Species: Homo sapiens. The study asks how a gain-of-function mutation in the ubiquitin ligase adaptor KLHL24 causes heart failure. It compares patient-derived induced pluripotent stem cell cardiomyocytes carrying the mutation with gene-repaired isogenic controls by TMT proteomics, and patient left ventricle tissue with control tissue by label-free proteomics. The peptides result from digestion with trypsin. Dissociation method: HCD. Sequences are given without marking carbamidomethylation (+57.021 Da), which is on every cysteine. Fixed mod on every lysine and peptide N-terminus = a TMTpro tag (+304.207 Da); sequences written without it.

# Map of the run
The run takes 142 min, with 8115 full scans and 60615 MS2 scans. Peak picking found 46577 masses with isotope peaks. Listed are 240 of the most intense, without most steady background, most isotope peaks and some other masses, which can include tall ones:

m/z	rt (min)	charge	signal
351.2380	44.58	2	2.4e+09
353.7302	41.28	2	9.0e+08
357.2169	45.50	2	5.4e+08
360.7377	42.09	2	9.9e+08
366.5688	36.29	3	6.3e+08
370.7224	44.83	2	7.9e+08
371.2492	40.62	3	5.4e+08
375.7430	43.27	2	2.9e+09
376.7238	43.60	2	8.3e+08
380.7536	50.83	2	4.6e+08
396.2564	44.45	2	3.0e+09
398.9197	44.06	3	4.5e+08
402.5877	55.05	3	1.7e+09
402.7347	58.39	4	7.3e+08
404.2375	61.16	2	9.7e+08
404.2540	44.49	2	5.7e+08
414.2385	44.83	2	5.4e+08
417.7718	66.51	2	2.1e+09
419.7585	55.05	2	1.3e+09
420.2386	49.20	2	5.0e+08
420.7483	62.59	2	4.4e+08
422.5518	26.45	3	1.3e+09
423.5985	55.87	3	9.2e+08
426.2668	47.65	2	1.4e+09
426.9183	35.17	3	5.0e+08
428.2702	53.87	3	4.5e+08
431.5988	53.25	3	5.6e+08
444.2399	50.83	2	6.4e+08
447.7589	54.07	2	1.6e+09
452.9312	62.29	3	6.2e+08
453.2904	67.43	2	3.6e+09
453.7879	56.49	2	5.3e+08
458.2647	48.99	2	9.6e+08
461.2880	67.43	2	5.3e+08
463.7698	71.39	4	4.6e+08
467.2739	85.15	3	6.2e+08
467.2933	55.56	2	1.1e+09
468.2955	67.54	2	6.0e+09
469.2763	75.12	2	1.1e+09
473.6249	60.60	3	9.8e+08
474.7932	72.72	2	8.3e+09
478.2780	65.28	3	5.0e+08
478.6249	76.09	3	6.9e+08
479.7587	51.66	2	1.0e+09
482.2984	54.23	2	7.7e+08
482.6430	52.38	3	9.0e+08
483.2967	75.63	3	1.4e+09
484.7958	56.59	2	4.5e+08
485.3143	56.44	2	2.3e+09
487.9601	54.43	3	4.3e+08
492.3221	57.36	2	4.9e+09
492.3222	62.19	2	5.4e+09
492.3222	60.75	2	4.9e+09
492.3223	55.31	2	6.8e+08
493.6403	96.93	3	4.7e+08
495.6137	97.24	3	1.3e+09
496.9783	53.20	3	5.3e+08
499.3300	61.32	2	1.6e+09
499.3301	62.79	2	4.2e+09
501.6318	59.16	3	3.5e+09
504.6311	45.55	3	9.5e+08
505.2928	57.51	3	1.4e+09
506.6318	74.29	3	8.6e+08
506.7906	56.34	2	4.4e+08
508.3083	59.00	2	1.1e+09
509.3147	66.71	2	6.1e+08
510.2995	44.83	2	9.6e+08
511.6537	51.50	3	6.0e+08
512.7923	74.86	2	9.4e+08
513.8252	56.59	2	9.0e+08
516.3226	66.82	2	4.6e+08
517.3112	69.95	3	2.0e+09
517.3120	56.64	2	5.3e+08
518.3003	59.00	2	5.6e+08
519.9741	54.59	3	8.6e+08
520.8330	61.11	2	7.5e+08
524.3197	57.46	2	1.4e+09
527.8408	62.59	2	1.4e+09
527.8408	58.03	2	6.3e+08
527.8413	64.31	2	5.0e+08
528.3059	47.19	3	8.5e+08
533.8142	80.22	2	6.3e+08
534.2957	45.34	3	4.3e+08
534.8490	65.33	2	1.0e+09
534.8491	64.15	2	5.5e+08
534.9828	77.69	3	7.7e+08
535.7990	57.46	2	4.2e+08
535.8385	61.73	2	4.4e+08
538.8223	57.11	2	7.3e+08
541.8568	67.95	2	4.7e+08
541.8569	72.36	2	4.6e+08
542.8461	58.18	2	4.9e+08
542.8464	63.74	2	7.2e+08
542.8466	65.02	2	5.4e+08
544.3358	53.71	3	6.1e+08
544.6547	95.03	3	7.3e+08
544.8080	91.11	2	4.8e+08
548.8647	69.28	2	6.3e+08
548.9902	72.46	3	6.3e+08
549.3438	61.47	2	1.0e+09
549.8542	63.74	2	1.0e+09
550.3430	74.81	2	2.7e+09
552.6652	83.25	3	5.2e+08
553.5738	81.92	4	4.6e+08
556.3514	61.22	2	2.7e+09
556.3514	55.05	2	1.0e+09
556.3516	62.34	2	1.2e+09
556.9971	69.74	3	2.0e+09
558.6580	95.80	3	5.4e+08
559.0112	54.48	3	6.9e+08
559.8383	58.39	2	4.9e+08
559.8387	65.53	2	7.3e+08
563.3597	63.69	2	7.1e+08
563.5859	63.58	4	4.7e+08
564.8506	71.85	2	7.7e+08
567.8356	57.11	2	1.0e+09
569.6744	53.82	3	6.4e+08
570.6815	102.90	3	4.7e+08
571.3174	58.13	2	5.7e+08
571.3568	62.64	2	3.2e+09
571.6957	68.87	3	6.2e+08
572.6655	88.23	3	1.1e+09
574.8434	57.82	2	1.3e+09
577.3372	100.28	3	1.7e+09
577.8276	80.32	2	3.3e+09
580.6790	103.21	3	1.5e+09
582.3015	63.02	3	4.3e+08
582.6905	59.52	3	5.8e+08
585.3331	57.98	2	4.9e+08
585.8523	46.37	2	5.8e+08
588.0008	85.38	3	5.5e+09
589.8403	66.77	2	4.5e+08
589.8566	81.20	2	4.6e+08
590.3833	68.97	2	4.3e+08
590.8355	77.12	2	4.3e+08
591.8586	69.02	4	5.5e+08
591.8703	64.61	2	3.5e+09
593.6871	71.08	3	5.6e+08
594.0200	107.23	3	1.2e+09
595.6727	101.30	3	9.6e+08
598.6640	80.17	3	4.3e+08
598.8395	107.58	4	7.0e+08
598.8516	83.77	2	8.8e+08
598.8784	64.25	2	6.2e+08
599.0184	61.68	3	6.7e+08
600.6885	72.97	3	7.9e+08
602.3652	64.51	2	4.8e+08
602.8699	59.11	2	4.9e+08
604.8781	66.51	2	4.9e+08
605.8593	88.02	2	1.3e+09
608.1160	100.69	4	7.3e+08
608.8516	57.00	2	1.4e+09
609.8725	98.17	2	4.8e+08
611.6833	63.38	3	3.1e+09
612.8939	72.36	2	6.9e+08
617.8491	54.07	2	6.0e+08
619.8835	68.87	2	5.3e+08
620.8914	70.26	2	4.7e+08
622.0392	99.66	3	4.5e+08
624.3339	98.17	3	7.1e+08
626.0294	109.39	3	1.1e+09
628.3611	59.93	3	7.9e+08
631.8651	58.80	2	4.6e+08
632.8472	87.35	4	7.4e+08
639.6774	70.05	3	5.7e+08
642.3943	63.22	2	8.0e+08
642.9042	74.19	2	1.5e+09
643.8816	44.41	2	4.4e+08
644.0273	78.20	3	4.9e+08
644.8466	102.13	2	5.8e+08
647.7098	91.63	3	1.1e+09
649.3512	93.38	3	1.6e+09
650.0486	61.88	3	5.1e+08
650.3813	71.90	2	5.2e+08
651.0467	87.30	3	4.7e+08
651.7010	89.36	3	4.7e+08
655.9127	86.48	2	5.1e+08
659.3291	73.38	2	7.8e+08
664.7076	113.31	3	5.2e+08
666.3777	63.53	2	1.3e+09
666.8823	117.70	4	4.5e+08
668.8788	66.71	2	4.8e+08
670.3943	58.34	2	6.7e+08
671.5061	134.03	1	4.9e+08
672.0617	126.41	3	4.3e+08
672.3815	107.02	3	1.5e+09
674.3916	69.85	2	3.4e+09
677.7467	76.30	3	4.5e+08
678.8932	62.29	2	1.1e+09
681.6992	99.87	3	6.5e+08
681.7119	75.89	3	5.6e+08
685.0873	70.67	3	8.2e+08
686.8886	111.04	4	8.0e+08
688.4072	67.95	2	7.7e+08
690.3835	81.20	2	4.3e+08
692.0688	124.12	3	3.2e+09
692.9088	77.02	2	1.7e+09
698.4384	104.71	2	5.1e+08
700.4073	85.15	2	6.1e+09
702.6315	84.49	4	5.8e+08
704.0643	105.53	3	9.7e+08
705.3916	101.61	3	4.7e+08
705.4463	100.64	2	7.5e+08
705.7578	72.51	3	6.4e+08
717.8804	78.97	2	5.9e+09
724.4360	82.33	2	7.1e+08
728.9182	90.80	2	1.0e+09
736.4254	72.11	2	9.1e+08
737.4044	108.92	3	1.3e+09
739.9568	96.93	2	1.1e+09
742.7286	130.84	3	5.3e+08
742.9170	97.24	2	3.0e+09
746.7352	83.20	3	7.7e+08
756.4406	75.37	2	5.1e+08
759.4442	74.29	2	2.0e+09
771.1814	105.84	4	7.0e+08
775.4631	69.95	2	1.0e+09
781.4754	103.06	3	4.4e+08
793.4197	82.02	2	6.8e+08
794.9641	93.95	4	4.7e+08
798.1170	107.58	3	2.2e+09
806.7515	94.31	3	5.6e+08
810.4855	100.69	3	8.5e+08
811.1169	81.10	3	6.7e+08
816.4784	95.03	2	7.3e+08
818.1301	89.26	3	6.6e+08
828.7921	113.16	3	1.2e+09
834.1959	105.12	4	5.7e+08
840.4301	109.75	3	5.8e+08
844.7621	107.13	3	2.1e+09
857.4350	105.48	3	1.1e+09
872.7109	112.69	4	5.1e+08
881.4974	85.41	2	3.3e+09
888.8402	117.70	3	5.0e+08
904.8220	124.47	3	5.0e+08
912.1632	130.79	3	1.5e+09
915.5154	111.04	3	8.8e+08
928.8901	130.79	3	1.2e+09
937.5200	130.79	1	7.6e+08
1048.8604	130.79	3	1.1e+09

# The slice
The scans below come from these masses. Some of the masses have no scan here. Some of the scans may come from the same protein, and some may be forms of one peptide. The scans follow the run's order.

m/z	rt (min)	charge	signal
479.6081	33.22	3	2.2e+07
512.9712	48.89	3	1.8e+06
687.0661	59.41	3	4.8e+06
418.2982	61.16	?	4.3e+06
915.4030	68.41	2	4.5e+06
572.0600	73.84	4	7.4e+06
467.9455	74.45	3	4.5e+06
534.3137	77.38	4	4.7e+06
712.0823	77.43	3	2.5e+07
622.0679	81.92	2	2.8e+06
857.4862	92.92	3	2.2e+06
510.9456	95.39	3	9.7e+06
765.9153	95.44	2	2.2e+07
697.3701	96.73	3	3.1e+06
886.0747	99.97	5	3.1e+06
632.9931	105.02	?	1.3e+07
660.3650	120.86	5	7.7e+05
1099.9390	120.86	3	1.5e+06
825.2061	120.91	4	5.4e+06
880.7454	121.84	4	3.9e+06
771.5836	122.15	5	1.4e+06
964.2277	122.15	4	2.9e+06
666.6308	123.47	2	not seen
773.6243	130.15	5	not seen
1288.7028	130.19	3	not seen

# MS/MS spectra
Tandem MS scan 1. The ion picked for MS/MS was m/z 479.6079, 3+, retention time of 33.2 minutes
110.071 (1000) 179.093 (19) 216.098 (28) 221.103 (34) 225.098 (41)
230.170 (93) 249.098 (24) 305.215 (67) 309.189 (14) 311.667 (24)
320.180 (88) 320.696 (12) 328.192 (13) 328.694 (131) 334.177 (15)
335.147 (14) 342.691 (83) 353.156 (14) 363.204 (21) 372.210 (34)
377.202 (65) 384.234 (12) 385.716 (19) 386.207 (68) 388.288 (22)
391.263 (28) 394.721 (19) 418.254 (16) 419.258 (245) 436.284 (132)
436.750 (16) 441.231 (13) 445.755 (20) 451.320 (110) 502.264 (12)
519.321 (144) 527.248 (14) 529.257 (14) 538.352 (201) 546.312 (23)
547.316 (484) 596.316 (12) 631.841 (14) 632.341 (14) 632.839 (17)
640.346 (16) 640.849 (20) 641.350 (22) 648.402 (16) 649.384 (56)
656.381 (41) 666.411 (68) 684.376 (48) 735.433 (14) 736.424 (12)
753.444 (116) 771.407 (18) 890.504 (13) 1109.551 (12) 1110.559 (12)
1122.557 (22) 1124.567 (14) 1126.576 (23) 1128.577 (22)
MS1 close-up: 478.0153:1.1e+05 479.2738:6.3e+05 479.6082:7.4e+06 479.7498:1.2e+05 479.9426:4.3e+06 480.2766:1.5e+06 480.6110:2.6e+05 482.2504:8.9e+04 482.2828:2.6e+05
Top candidate: NQHSQSK, firm
Source protein: Tetratricopeptide repeat protein 1 (TTC1, Q99614)
Interpreted peaks: 110.071 immonium H, 216.098 int. SQ, 225.098 int. HS, 305.215 intact tag, 334.177 b3-NH3^2, 335.147 int. QHS-H2O, 342.691 b3^2, 353.156 int. QHS, 377.202 b4-H2O^2, 386.207 b4^2, 391.263 a1, 419.258 b1, 436.750 y5-H2O^2, 441.231 b5-H2O^2, 445.755 y5^2, 451.320 y1, 519.321 a2, 538.352 y2, 547.316 b2, 648.402 y3-H2O, 649.384 y3-NH3, 656.381 a3, 666.411 y3, 684.376 b3, 735.433 y4-H2O, 753.444 y4, 771.407 b4, 890.504 y5

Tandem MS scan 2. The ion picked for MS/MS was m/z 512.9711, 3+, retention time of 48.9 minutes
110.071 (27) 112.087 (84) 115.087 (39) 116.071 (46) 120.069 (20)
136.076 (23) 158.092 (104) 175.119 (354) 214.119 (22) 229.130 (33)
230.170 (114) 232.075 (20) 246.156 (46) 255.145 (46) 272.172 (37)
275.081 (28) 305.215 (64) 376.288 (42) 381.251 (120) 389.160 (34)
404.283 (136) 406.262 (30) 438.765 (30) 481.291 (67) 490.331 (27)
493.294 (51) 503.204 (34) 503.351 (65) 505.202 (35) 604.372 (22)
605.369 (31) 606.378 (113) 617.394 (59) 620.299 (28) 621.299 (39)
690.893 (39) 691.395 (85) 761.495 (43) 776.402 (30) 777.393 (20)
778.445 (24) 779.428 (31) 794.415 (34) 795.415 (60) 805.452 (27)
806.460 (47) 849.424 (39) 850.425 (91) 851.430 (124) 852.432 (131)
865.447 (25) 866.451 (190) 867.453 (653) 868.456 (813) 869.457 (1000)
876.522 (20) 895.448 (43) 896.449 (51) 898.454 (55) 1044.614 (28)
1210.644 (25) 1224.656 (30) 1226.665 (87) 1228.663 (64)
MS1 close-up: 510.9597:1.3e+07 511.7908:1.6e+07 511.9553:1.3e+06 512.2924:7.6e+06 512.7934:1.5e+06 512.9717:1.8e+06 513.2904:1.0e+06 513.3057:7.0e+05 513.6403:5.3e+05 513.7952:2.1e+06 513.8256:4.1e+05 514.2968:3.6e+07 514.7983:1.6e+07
Top candidate: TSPADGKPR, good
Source protein: Ankyrin-3 (ANK3, Q12955)
Interpreted peaks: 112.087 immonium R-NH3, 158.092 y1-NH3, 175.119 y1, 255.145 y2-NH3, 272.172 y2, 305.215 intact tag, 381.251 y4^2, 406.262 b1, 438.765 y5^2, 493.294 b2, 761.495 y4, 876.522 y5, 1044.614 y7

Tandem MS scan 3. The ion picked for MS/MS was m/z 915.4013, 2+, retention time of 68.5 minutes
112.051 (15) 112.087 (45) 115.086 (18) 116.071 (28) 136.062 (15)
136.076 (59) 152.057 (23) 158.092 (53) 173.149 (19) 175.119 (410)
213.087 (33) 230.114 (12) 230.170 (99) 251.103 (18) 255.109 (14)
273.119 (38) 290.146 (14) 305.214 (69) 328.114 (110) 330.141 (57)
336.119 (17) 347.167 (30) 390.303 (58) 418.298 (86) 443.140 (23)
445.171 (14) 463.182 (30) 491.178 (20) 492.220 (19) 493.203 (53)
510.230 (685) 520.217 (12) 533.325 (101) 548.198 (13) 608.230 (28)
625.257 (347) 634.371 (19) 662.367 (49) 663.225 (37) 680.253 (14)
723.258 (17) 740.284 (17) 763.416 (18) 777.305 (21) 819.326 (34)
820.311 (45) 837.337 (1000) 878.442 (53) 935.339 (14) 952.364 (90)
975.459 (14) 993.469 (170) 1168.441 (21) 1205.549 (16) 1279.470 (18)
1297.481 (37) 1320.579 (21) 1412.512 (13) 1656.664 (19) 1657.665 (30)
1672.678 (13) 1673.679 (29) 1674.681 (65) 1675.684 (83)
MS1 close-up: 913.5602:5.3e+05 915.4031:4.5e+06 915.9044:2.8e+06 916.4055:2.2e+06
Top candidate: LDETDDPDDYGDR, firm
Source protein: Calpain-1 catalytic subunit (CAPN1, P07384)
Interpreted peaks: 112.087 immonium R-NH3, 136.076 immonium Y, 158.092 y1-NH3, 175.119 y1, 213.087 int. DP, 273.119 y2-NH3, 290.146 y2, 305.214 intact tag, 328.114 int. DDP, 330.141 y3-NH3, 336.119 int. DYG, 347.167 y3, 390.303 a1, 418.298 b1, 443.140 int. DDPD, 491.178 int. PDDY, 492.220 y4-H2O, 493.203 y4-NH3, 510.230 y4, 533.325 b2, 548.198 int. PDDYG, 608.230 y5-NH3, 625.257 y5, 634.371 a3, 662.367 b3, 663.225 int. PDDYGD, 723.258 y6-NH3, 740.284 y6, 763.416 b4, 819.326 y7-H2O, 820.311 y7-NH3, 837.337 y7, 878.442 b5, 935.339 y8-NH3, 952.364 y8, 975.459 b6-H2O, 993.469 b6, 1168.441 y10, 1205.549 b8, 1279.470 y11-H2O, 1297.481 y11, 1320.579 b9, 1412.512 y12

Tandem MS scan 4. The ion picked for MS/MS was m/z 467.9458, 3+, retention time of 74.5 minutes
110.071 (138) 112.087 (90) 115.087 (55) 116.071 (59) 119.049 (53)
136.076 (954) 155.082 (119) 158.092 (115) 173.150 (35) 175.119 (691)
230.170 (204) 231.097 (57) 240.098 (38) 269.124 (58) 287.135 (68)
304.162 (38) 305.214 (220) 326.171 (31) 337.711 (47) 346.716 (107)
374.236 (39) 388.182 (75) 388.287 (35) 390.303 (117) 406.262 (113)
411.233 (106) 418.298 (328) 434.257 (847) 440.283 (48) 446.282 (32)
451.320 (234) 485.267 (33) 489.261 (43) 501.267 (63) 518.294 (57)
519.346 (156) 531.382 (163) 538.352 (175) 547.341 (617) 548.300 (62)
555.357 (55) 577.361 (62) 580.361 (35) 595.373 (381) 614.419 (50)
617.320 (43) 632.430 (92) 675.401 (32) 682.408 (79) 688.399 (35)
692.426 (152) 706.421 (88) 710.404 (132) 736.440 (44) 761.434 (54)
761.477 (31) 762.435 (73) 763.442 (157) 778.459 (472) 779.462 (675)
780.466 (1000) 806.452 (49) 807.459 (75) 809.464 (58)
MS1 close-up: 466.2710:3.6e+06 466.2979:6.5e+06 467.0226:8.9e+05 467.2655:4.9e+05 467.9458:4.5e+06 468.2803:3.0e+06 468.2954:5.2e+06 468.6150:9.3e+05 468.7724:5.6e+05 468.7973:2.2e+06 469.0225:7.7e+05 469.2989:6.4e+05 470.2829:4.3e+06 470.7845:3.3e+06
Top candidate: EIYPGSK, firm
Source protein: Magnesium-dependent phosphatase 1 (MDP1, Q86V88)
Interpreted peaks: 136.076 immonium Y, 305.214 intact tag, 337.711 y4-H2O^2, 346.716 y4^2, 406.262 a1, 434.257 b1, 451.320 y1, 519.346 a2, 538.352 y2, 547.341 b2, 577.361 y3-H2O, 595.373 y3, 675.401 y4-NH3, 682.408 a3, 692.426 y4, 710.404 b3, 779.462 a4, 807.459 b4

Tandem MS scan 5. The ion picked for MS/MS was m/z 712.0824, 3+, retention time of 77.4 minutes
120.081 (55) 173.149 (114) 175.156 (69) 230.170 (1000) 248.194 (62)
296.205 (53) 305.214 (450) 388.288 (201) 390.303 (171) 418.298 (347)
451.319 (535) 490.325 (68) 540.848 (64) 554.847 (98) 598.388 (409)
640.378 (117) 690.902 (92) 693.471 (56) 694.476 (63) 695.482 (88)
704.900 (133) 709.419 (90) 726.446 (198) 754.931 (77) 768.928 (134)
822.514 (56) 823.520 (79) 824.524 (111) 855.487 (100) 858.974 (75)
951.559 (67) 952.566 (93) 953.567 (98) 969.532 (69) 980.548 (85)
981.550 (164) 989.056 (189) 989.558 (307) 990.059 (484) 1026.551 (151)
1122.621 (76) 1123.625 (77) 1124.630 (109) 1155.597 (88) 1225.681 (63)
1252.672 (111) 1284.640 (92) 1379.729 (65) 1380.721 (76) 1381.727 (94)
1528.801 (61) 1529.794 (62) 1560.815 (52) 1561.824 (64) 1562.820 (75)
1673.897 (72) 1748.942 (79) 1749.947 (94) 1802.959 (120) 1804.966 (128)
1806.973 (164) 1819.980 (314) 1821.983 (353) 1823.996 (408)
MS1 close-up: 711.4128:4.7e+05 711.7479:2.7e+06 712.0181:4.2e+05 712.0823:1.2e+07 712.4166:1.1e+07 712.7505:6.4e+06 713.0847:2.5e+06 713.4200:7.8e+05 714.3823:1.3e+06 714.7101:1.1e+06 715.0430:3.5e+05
Top candidate: LKEEGNEQFK, firm
Source protein: Tetratricopeptide repeat protein 1 (TTC1, Q99614)
Interpreted peaks: 120.081 immonium F, 305.214 intact tag, 390.303 a1, 418.298 b1, 451.319 y1, 490.325 b3^2, 554.847 b4^2, 598.388 y2, 640.378 b6^2, 704.900 b7^2, 709.419 y3-NH3, 726.446 y3, 768.928 b8^2, 855.487 y4, 858.974 y9^2, 969.532 y5, 1026.551 y6, 1155.597 y7, 1284.640 y8

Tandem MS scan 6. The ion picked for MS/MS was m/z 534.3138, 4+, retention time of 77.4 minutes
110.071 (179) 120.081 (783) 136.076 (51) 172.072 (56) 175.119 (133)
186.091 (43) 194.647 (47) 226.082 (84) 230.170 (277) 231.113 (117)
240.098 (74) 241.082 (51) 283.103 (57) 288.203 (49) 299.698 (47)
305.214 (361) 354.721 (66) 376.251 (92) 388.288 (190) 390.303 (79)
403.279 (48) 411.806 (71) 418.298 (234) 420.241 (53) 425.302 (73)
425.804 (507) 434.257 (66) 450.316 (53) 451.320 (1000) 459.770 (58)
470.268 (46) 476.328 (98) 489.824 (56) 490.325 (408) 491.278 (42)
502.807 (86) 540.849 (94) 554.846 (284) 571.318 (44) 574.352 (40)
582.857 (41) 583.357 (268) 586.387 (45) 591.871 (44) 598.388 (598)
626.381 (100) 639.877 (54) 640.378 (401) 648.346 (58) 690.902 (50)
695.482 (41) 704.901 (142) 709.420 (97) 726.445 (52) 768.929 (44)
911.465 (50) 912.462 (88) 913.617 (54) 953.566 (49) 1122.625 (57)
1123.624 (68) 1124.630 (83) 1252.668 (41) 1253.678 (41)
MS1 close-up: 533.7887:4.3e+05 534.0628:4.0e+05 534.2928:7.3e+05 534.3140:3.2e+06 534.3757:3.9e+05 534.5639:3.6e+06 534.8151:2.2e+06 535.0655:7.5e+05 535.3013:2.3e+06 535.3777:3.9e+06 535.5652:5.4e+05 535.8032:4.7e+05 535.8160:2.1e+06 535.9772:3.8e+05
The same neutral mass as scan 5, in a different charge state and at about the same time. The peaks in common include that scan's b3^2, b4^2, b6^2, b7^2, b8^2, y1, y2 and y3.
Top candidate: LKEEGNEQFK, firm
Source protein: Tetratricopeptide repeat protein 1 (TTC1, Q99614)
Interpreted peaks: 120.081 immonium F, 172.072 int. GN, 299.698 y2^2, 305.214 intact tag, 390.303 a1, 418.298 b1, 425.804 b2^2, 451.320 y1, 490.325 b3^2, 554.846 b4^2, 574.352 b5-H2O^2, 583.357 b5^2, 598.388 y2, 640.378 b6^2, 704.901 b7^2, 709.420 y3-NH3, 726.445 y3, 768.929 b8^2

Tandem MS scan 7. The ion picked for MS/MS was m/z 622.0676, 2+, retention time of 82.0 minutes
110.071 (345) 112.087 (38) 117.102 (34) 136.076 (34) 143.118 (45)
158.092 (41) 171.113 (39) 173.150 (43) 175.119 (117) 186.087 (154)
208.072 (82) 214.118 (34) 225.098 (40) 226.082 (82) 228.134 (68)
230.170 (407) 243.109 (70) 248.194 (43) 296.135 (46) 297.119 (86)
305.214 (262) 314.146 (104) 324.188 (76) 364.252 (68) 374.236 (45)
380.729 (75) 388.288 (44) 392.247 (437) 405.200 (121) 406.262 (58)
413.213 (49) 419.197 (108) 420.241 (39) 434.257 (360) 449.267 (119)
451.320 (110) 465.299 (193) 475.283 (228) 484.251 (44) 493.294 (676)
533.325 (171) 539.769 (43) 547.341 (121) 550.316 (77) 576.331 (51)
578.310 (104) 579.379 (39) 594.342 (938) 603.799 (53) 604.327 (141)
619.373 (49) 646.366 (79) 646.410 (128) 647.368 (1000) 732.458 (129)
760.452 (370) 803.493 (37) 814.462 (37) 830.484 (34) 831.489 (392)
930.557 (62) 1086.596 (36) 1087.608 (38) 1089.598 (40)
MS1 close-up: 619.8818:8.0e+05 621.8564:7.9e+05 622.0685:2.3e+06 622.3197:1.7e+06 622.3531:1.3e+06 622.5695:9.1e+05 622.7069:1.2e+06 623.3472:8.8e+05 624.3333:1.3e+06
Top candidate: unidentified

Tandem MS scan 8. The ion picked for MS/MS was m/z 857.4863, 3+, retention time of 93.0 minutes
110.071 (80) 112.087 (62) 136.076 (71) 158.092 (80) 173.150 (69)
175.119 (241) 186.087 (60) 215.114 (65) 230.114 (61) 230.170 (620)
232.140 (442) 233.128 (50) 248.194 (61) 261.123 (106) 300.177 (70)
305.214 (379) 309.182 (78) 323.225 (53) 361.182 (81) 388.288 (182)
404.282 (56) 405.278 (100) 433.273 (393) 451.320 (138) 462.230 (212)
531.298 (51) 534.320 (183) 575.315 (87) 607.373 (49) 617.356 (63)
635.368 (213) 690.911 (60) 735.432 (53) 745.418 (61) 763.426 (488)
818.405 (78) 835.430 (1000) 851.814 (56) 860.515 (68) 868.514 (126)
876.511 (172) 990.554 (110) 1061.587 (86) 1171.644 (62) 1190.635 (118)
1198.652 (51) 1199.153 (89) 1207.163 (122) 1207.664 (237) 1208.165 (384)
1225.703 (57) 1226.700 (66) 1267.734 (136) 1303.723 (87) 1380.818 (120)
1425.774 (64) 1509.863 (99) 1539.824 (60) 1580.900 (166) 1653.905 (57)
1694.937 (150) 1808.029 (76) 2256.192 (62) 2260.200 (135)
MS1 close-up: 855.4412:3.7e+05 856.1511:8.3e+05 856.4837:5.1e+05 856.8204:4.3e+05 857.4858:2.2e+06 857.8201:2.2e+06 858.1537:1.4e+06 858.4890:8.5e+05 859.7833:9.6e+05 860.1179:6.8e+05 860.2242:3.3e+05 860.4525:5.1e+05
Top candidate: QTTQINAELKPYITEGR, firm
Source protein: Oxidoreductase NAD-binding domain-containing protein 1 (OXNAD1, Q96HP4)
Interpreted peaks: 112.087 immonium R-NH3, 136.076 immonium Y, 158.092 y1-NH3, 175.119 y1, 186.087 int. NA, 215.114 y2-NH3, 230.114 int. TQ, 232.140 y2, 233.128 int. PY-CO, 261.123 int. PY, 305.214 intact tag, 361.182 y3, 405.278 a1, 433.273 b1, 462.230 y4, 534.320 b2, 575.315 y5, 607.373 a3, 617.356 b3-H2O, 635.368 b3, 690.911 y9^2, 735.432 a4, 745.418 b4-H2O, 763.426 b4, 818.405 y7-NH3, 835.430 y7, 851.814 prec-NH3^3, 868.514 b10^2, 876.511 b5, 990.554 b6, 1061.587 b7, 1190.635 b8, 1267.734 y8, 1303.723 b9, 1380.818 y9, 1509.863 y10, 1580.900 y11, 1694.937 y12, 1808.029 y13

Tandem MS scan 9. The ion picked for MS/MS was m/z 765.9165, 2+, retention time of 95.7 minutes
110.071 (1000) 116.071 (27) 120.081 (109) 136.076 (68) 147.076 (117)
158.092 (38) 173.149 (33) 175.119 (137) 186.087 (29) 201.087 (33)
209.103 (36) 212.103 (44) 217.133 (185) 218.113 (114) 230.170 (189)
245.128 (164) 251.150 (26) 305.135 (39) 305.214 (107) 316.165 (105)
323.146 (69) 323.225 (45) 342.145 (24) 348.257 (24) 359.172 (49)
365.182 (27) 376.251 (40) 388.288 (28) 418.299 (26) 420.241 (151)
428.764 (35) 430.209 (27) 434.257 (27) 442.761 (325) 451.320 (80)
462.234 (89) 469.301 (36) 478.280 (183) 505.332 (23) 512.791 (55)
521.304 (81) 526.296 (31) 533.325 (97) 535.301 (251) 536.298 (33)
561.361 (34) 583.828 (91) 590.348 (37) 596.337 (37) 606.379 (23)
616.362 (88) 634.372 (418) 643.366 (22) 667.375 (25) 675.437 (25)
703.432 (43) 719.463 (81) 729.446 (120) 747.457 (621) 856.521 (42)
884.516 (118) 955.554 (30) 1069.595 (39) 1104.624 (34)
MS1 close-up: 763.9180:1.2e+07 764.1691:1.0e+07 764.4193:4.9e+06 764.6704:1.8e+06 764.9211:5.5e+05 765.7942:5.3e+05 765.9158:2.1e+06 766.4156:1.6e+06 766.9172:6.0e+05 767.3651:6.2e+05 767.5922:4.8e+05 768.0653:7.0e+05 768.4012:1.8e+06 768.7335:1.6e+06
Top candidate: DITIHANPFAQ, firm
Source protein: Peptidyl-prolyl cis-trans isomerase-like 3 (PPIL3, Q9H2H8)
Interpreted peaks: 110.071 immonium H, 120.081 immonium F, 147.076 y1, 158.092 int. AN-CO, 186.087 int. AN, 201.087 y2-NH3, 209.103 int. HA, 212.103 int. NP, 217.133 int. PF-CO, 218.113 y2, 245.128 int. PF, 251.150 int. IH, 305.214 intact tag, 316.165 int. PFA, 323.146 int. HAN, 359.172 int. NPF, 365.182 y3, 420.241 b1, 430.209 int. ANPF, 442.761 b5^2, 462.234 y4, 478.280 b6^2, 505.332 a2, 526.296 b7-H2O^2, 533.325 b2, 535.301 b7^2, 583.828 b8^2, 606.379 a3, 616.362 b3-H2O, 634.372 b3, 719.463 a4, 729.446 b4-H2O, 747.457 b4, 856.521 a5, 884.516 b5, 955.554 b6, 1069.595 b7

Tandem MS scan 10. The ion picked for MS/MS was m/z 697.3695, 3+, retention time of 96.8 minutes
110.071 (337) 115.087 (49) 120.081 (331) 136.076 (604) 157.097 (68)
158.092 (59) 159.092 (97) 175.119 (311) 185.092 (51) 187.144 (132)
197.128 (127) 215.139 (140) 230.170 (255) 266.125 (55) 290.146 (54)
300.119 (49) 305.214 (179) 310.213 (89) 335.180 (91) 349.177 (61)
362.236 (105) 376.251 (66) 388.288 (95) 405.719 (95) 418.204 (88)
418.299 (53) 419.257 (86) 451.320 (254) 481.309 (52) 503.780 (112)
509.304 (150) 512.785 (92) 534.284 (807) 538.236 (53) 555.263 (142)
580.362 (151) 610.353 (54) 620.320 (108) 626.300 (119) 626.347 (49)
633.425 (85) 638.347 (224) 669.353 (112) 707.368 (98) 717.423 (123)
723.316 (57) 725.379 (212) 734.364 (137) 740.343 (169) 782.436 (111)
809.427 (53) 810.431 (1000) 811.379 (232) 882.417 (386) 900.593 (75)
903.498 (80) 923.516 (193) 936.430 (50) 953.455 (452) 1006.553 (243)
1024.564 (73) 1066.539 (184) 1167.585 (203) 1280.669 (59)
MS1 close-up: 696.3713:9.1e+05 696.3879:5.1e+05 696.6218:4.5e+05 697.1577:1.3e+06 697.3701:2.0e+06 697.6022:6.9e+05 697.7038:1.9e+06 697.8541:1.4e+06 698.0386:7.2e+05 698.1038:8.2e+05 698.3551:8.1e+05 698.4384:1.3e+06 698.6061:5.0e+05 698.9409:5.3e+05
Top candidate: NDYLLTLAAANAHQDR, firm
Source protein: F-BAR and double SH3 domains protein 2 (FCHSD2, O94868)
Interpreted peaks: 110.071 immonium H, 136.076 immonium Y, 158.092 y1-NH3, 175.119 y1, 187.144 int. LT-CO, 197.128 int. LT-H2O, 215.139 int. LT, 266.125 int. HQ, 290.146 y2, 305.214 intact tag, 418.204 y3, 419.257 b1, 534.284 b2, 538.236 y4-NH3, 555.263 y4, 626.300 y5, 669.353 a3, 723.316 y6-NH3, 740.343 y6, 782.436 a4, 810.431 b4, 811.379 y7, 882.417 y8, 923.516 b5, 936.430 y9-NH3, 953.455 y9, 1006.553 b6-H2O, 1024.564 b6, 1066.539 y10, 1167.585 y11, 1280.669 y12

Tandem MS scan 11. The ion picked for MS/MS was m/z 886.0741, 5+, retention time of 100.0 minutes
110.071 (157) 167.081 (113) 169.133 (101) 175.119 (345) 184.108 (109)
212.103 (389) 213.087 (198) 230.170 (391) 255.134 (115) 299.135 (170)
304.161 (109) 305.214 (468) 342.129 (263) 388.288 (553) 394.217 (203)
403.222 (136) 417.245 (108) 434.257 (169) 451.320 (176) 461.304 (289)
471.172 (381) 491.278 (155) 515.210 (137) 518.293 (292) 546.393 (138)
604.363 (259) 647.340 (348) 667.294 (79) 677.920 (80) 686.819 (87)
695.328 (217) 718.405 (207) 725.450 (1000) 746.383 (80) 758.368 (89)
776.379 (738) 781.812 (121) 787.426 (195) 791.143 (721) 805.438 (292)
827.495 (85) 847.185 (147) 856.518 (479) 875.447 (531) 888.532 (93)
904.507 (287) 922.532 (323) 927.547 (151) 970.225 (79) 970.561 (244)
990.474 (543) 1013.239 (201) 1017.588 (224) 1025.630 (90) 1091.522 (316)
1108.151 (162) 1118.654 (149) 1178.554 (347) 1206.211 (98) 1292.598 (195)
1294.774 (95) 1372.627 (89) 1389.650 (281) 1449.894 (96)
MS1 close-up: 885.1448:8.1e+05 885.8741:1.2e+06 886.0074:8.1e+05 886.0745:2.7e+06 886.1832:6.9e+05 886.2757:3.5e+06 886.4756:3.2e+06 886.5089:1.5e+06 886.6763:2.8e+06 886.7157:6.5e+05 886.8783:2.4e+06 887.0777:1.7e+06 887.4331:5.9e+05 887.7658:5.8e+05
Top candidate: EGLNSVIKPTQYKPVPDEEPNSTDVEETLER, firm
Source protein: Tropomodulin-1 (TMOD1, P28289)
Interpreted peaks: 175.119 y1, 184.108 int. PN-CO, 212.103 int. PN, 213.087 int. PD, 299.135 int. PNS, 304.161 y2, 305.214 intact tag, 342.129 int. PDE, 417.245 y3, 434.257 b1, 471.172 int. PDEE, 491.278 b2, 515.210 int. PNSTD, 518.293 y4, 546.393 int. IK, 604.363 b3, 647.340 y5, 667.294 int. PVPDEE, 686.819 y12-NH3^2, 695.328 y12^2, 718.405 b4, 725.450 b8^2, 758.368 y6-H2O, 776.379 y6, 787.426 b5-H2O, 791.143 b13^3, 805.438 b5, 856.518 b15^3, 875.447 y7, 888.532 b11^2, 904.507 b6, 922.532 int. PTQYK, 970.225 b18^3, 970.561 b18^3 iso1, 990.474 y8, 1013.239 b19^3, 1017.588 b7, 1091.522 y9, 1178.554 y10, 1292.598 y11, 1372.627 y12-NH3, 1389.650 y12, 1449.894 b8

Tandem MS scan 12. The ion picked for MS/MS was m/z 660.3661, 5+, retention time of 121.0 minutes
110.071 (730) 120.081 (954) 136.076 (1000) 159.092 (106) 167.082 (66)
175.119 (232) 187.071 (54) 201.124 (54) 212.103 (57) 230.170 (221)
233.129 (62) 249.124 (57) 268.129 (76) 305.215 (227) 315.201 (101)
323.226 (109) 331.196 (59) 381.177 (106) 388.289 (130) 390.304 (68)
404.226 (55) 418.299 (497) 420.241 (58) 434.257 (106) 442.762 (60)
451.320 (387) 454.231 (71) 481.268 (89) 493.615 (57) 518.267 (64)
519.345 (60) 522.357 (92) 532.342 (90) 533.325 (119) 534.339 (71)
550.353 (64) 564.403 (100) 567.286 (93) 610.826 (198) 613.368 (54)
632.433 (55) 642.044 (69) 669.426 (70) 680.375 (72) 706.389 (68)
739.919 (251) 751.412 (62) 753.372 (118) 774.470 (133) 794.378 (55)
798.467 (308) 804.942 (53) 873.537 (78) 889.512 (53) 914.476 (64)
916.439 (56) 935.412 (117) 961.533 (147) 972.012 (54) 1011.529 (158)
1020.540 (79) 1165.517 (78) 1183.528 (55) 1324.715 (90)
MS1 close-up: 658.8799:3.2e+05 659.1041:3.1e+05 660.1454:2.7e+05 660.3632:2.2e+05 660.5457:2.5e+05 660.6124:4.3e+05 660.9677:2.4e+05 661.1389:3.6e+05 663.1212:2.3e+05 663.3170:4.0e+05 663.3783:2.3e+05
Top candidate: LPPGEYVVVPSTFEPNKEGDFVLR, good
Source protein: Calpain-1 catalytic subunit (CAPN1, P07384)
Interpreted peaks: 120.081 immonium F, 136.076 immonium Y, 175.119 y1, 187.071 int. GE, 212.103 int. PN, 249.124 int. TF, 305.215 intact tag, 381.177 int. PPGE, 390.304 a1, 418.299 b1, 493.615 y10^3, 534.339 y4, 669.426 b4, 706.389 y6, 739.919 y10^2, 798.467 b5, 961.533 b6, 972.012 y14^2, 1011.529 y15-H2O^2, 1020.540 y15^2

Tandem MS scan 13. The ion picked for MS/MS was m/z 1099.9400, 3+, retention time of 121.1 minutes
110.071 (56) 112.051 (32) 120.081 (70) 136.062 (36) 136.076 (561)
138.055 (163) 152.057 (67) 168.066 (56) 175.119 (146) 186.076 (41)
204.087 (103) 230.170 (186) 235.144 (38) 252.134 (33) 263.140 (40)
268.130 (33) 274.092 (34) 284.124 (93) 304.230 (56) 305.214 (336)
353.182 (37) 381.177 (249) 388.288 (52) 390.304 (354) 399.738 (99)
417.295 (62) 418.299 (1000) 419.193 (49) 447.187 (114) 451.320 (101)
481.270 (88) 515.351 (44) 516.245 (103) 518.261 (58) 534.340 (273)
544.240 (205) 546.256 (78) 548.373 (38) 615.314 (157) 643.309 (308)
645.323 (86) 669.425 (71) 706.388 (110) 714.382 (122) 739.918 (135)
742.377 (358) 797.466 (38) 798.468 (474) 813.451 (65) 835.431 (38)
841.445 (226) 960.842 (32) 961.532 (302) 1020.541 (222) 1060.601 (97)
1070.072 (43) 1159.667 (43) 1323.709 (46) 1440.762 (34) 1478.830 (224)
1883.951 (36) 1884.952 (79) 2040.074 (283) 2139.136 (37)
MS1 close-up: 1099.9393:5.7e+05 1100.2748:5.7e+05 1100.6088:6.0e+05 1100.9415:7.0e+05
Same neutral mass as scan 12, at another charge and at about the same time. Recurring here: that scan's b4, b5, b6, y1, y4, y6, y10^2 and y15^2.
Top candidate: LPPGEYVVVPSTFEPNKEGDFVLR, firm
Source protein: Calpain-1 catalytic subunit (CAPN1, P07384)
Interpreted peaks: 120.081 immonium F, 136.076 immonium Y, 175.119 y1, 235.144 int. YV-CO, 252.134 int. PPG, 263.140 int. YV, 284.124 int. PGE, 305.214 intact tag, 381.177 int. PPGE, 390.304 a1, 418.299 b1, 419.193 int. GDFV, 447.187 int. PGEY, 515.351 b2, 534.340 y4, 544.240 int. PPGEY, 546.256 int. PGEYV, 643.309 int. PPGEYV, 645.323 int. PGEYVV, 669.425 b4, 706.388 y6, 739.918 y10^2, 798.468 b5, 835.431 y7, 960.842 y23^3, 961.532 b6, 1020.541 y15^2, 1060.601 b7, 1070.072 y16^2, 1159.667 b8, 1440.762 y23^2, 1478.830 y10, 2040.074 y15, 2139.136 y16

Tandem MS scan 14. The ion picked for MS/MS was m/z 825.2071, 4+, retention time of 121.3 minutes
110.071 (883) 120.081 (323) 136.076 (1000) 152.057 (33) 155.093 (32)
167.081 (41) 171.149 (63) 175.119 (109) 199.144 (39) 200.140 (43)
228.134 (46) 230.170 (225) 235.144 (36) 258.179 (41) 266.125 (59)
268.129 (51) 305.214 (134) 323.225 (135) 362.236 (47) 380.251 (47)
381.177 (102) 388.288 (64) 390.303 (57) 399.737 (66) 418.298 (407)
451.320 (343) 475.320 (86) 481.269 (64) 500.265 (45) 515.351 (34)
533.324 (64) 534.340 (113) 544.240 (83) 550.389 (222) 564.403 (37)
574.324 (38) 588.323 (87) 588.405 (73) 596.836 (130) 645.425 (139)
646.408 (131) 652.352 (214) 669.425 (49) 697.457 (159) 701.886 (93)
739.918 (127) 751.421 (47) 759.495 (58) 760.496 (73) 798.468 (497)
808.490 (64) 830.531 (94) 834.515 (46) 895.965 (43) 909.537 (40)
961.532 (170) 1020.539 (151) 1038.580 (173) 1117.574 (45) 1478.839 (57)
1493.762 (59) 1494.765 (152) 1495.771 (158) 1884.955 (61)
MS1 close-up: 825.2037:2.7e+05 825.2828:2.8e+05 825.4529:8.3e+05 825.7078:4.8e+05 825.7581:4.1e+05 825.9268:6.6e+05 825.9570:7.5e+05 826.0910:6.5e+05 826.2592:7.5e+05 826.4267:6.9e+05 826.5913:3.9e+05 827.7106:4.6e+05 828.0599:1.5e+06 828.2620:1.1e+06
Same neutral mass as scan 13, in a different charge state and at about the same time. The peaks in common include scan 13's b4, b5, b6, y1, y4, y10, y10^2 and y15^2.
Top candidate: LPPGEYVVVPSTFEPNKEGDFVLR, good
Source protein: Calpain-1 catalytic subunit (CAPN1, P07384)
Interpreted peaks: 120.081 immonium F, 136.076 immonium Y, 175.119 y1, 305.214 intact tag, 381.177 int. PPGE, 390.303 a1, 418.298 b1, 515.351 b2, 534.340 y4, 544.240 int. PPGEY, 669.425 b4, 739.918 y10^2, 798.468 b5, 961.532 b6, 1020.539 y15^2, 1478.839 y10

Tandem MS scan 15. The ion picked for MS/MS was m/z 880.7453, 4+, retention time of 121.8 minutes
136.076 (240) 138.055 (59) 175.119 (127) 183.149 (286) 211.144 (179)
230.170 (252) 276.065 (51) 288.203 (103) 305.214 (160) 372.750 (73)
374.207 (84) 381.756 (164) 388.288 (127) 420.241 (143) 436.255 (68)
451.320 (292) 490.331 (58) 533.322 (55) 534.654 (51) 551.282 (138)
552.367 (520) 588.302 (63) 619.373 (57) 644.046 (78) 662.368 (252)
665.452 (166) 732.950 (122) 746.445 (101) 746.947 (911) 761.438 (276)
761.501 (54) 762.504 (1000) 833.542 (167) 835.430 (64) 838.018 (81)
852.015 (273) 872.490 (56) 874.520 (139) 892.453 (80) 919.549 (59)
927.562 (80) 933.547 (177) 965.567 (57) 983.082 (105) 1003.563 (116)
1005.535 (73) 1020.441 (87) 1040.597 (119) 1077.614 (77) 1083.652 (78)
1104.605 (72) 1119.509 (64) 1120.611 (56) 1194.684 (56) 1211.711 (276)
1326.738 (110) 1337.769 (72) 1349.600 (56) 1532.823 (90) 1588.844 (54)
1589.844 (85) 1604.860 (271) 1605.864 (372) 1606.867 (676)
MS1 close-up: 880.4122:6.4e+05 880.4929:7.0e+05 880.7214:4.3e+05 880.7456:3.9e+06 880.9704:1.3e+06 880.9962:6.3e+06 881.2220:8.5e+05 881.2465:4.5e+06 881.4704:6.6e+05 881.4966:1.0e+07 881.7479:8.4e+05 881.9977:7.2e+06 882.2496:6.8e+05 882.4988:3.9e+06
Top candidate: DIEVLEGKPIYVDCYGNLAPLTK, firm
Source protein: Ankyrin-3 (ANK3, Q12955)
Interpreted peaks: 136.076 immonium Y, 183.149 int. PI-CO, 211.144 int. PI, 276.065 int. DC, 305.214 intact tag, 372.750 y4-H2O^2, 374.207 int. PIY, 381.756 y4^2, 420.241 b1, 451.320 y1, 490.331 int. GK, 533.322 b2, 552.367 y2, 588.302 int. PIYVD, 619.373 int. EGK, 662.368 b3, 665.452 y3, 746.947 b8^2, 761.438 b4, 762.504 y4, 833.542 y5, 852.015 b10^2, 874.520 b5, 933.547 b11^2, 983.082 b12^2, 1003.563 b6, 1005.535 y15-H2O^2, 1040.597 b13^2, 1120.611 b14^2

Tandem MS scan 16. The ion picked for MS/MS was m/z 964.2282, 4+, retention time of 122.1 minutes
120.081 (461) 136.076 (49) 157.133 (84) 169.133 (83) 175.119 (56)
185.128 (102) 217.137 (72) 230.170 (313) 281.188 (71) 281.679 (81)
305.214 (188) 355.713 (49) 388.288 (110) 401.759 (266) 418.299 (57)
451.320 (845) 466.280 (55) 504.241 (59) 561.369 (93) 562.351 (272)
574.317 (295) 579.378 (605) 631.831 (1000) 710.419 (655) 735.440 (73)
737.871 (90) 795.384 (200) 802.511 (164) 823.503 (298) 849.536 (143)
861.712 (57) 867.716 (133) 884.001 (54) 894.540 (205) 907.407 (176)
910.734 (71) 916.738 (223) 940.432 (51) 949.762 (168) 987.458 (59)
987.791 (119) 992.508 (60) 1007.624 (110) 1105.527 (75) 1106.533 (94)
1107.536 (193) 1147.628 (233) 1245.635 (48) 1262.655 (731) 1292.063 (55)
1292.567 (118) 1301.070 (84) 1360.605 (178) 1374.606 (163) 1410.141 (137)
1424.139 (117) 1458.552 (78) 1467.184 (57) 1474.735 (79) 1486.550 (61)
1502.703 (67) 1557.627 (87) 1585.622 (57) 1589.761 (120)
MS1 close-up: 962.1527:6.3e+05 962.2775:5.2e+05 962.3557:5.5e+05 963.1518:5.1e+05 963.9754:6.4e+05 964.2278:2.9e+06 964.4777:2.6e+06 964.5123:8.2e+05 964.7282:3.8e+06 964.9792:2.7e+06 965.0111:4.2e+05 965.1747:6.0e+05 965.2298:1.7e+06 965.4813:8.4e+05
Top candidate: IRLDETDDPDDYGDRESGCSFVLALMQK, firm
Source protein: Calpain-1 catalytic subunit (CAPN1, P07384)
Interpreted peaks: 120.081 immonium F, 136.076 immonium Y, 157.133 int. LA-CO, 185.128 int. LA, 281.679 y2-NH3^2, 305.214 intact tag, 355.713 y3^2, 401.759 b4^2, 418.299 b1, 451.320 y1, 466.280 b5^2, 561.369 y2-H2O, 562.351 y2-NH3, 574.317 b7^2, 579.378 y2, 631.831 b8^2, 710.419 y3, 737.871 b10^2, 795.384 b11^2, 802.511 b4, 823.503 y4, 867.716 b20^3, 894.540 y5, 916.738 b21^3, 949.762 b22^3, 987.458 b23^3, 987.791 b23^3 iso1, 1007.624 y6, 1147.628 b7, 1245.635 b8-NH3, 1262.655 b8, 1292.063 b20-H2O^2, 1292.567 b20-NH3^2, 1301.070 b20^2, 1374.606 b21^2, 1424.139 b22^2, 1474.735 b10, 1589.761 b11

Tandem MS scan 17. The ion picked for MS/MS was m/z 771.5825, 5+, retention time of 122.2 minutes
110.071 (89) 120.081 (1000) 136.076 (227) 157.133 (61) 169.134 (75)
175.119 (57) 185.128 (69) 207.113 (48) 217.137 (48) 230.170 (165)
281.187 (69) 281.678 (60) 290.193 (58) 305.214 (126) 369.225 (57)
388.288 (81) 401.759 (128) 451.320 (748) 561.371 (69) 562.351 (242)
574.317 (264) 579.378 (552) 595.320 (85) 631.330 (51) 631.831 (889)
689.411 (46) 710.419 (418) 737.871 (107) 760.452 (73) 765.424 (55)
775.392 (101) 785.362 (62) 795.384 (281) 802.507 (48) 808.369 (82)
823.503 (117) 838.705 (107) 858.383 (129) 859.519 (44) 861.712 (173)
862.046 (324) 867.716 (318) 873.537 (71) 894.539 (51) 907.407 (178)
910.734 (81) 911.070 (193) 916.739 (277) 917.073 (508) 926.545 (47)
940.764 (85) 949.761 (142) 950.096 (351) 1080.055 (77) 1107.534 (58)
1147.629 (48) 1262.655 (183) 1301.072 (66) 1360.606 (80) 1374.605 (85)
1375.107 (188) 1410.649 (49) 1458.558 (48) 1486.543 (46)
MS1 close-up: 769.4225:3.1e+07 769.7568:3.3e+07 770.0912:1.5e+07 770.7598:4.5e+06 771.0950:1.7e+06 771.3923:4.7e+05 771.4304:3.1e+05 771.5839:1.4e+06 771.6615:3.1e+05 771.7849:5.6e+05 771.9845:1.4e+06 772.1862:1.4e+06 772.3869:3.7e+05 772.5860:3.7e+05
Same neutral mass as scan 16, at another charge and at about the same time. Recurring here: scan 16's b21^2, b21^3, b22^3, y1, y2, y3, y4 and y5.
Top candidate: IRLDETDDPDDYGDRESGCSFVLALMQK, firm
Source protein: Calpain-1 catalytic subunit (CAPN1, P07384)
Interpreted peaks: 120.081 immonium F, 136.076 immonium Y, 157.133 int. LA-CO, 185.128 int. LA, 281.678 y2-NH3^2, 290.193 y2^2, 305.214 intact tag, 401.759 b4^2, 451.320 y1, 561.371 y2-H2O, 562.351 y2-NH3, 574.317 b7^2, 579.378 y2, 631.831 b8^2, 710.419 y3, 737.871 b10^2, 785.362 b18^3, 795.384 b11^2, 802.507 b4, 823.503 y4, 838.705 b19^3, 867.716 b20^3, 894.539 y5, 916.739 b21^3, 917.073 b21^3 iso1, 949.761 b22^3, 950.096 b22^3 iso1, 1147.629 b7, 1262.655 b8, 1301.072 b20^2, 1374.605 b21^2, 1375.107 b21^2 iso1

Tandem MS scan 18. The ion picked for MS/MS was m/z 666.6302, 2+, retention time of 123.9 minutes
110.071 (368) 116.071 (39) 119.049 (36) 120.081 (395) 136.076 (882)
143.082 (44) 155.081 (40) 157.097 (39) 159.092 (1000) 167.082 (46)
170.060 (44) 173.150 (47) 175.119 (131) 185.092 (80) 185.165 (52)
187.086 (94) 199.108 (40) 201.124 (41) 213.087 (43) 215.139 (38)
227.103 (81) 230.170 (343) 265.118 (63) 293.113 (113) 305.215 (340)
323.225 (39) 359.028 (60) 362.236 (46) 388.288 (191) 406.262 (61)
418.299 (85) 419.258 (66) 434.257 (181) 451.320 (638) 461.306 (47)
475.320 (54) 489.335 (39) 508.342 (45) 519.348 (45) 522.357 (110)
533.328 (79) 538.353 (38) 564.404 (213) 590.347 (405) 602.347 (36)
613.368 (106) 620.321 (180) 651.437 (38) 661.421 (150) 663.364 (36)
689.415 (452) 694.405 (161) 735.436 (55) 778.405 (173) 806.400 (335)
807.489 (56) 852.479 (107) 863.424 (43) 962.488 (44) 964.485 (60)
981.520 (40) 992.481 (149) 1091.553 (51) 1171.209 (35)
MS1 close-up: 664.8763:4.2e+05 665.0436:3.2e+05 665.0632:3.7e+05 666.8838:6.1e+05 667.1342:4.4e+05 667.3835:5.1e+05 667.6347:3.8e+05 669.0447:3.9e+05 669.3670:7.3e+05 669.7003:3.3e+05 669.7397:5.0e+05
Top candidate: no peptide assigned
Some peaks fit a peptide that may have been co-isolated: EEGWWVVIGDAK (3+, m/z 666.37): 451.320 y1, 522.357 y2, 620.321 b3, 694.405 y4, 806.400 b4, 807.489 y5, 992.481 b5, 1091.553 b6

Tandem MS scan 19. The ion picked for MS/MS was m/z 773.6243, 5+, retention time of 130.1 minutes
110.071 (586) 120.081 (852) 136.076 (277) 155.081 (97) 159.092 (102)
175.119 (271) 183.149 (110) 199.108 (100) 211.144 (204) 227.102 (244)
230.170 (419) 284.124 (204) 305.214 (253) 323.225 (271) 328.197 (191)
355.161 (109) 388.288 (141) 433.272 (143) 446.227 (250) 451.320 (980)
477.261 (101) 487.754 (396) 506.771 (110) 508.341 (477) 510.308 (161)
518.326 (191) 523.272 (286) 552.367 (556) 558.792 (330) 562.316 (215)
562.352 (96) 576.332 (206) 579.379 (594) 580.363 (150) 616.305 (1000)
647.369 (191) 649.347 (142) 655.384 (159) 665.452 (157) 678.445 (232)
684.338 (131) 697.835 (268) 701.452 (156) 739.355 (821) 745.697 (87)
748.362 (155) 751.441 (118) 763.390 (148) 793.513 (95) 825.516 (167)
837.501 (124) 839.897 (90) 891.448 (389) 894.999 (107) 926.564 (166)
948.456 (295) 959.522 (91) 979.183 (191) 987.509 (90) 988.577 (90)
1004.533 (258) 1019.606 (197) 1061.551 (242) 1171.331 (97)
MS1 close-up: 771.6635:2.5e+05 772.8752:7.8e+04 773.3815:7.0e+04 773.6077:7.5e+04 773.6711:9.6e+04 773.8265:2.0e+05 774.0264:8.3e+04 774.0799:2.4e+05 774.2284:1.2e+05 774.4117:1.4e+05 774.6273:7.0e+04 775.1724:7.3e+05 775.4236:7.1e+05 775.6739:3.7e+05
Top candidate: QESNQIGPEGGILSSTTVPLVQASFPEGALTK, good
Source protein: Ankyrin-3 (ANK3, Q12955)
Interpreted peaks: 120.081 immonium F, 284.124 int. GPE, 305.214 intact tag, 355.161 int. PEGA, 433.272 b1, 451.320 y1, 510.308 y7^2, 552.367 y2, 562.316 b2, 649.347 b3, 665.452 y3, 763.390 b4, 793.513 y5, 891.448 b5, 987.509 b6-NH3, 1004.533 b6, 1019.606 y7, 1061.551 b7
Another precursor seems to contribute: NVHFGDAADYTFVAGK (3+, m/z 774.08): 508.341 y2, 518.326 b2, 579.379 y3, 655.384 b3, 678.445 y4, 825.516 y5, 926.564 y6

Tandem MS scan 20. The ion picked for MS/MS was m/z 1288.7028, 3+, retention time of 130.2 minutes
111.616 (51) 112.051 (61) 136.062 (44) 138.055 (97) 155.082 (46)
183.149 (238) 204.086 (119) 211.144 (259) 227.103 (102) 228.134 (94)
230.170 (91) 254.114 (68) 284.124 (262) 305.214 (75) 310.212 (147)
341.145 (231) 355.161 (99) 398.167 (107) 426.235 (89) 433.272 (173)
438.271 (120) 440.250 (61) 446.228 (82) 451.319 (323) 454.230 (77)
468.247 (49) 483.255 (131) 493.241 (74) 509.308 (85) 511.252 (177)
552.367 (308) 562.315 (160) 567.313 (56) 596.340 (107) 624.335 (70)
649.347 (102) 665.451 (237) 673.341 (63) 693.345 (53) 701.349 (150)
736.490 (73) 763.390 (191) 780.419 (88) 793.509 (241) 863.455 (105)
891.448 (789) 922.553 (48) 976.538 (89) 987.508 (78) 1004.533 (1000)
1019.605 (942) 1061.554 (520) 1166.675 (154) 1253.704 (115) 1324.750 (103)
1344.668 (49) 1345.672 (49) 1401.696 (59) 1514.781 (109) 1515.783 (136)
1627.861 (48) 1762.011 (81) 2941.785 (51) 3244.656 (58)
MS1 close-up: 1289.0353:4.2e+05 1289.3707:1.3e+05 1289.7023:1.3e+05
The same neutral mass as scan 19, at another charge and at about the same time. The peaks in common include scan 19's b5, b6, b7, y1, y2, y3, y5 and y7.
Top candidate: QESNQIGPEGGILSSTTVPLVQASFPEGALTK, firm
Source protein: Ankyrin-3 (ANK3, Q12955)
Interpreted peaks: 155.082 int. GP, 183.149 int. PL-CO, 211.144 int. PL, 227.103 int. PE, 228.134 int. VQ, 284.124 int. GPE, 305.214 intact tag, 310.212 int. VPL, 341.145 int. GPEG, 355.161 int. PEGA, 433.272 b1, 438.271 int. PLVQ, 451.319 y1, 454.230 int. PEGGI, 468.247 int. PEGAL, 509.308 int. PLVQA, 552.367 y2, 562.315 b2, 567.313 int. PEGGIL, 596.340 int. PLVQAS, 649.347 b3, 665.451 y3, 736.490 y4, 763.390 b4, 793.509 y5, 863.455 a5, 891.448 b5, 922.553 y6, 976.538 a6, 987.508 b6-NH3, 1004.533 b6, 1019.605 y7, 1061.554 b7, 1166.675 y8, 1253.704 y9, 1324.750 y10, 1344.668 b10, 1345.672 b10 iso1, 1401.696 b11, 1514.781 b12, 1515.783 b12 iso1, 1627.861 b13, 1762.011 y14

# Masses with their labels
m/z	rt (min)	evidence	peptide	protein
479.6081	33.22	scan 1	NQHSQSK	TTC1
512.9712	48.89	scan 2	TSPADGKPR	ANK3
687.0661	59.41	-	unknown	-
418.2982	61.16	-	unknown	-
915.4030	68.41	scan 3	LDETDDPDDYGDR	CAPN1
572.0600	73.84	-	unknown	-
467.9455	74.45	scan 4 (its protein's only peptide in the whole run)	EIYPGSK	MDP1 (rests on one peptide)
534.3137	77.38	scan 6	LKEEGNEQFK	TTC1
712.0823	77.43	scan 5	LKEEGNEQFK	TTC1
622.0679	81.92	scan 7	unknown	-
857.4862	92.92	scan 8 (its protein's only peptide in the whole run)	QTTQINAELKPYITEGR	OXNAD1 (rests on one peptide)
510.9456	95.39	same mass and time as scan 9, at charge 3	DITIHANPFAQ	PPIL3
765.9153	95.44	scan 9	DITIHANPFAQ	PPIL3
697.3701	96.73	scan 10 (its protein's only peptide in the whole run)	NDYLLTLAAANAHQDR	FCHSD2 (rests on one peptide)
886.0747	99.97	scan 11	EGLNSVIKPTQYKPVPDEEPNSTDVEETLER	TMOD1
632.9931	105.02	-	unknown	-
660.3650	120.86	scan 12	LPPGEYVVVPSTFEPNKEGDFVLR	CAPN1
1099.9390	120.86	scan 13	LPPGEYVVVPSTFEPNKEGDFVLR	CAPN1
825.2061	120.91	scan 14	LPPGEYVVVPSTFEPNKEGDFVLR	CAPN1
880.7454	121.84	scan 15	DIEVLEGKPIYVDCYGNLAPLTK	ANK3
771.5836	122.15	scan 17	IRLDETDDPDDYGDRESGCSFVLALMQK	CAPN1
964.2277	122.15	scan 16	IRLDETDDPDDYGDRESGCSFVLALMQK	CAPN1
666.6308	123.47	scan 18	unknown	-
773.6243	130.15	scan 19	QESNQIGPEGGILSSTTVPLVQASFPEGALTK	ANK3
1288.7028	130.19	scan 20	QESNQIGPEGGILSSTTVPLVQASFPEGALTK	ANK3

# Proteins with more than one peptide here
- Scans 1, 5 and 6: 2 peptides of Tetratricopeptide repeat protein 1 (TTC1, Q99614). These scans cover residues 38-44 and 119-128 of its 292 residues.
- Scans 2, 15, 19 and 20: 3 peptides of Ankyrin-3 (ANK3, Q12955). These scans cover residues 1142-1173, 1356-1378 and 4332-4340 of its 4377 residues.
- Scans 3, 12, 13, 14, 16 and 17: 3 peptides of Calpain-1 catalytic subunit (CAPN1, P07384). These scans cover residues 399-426 and 489-512 of its 714 residues.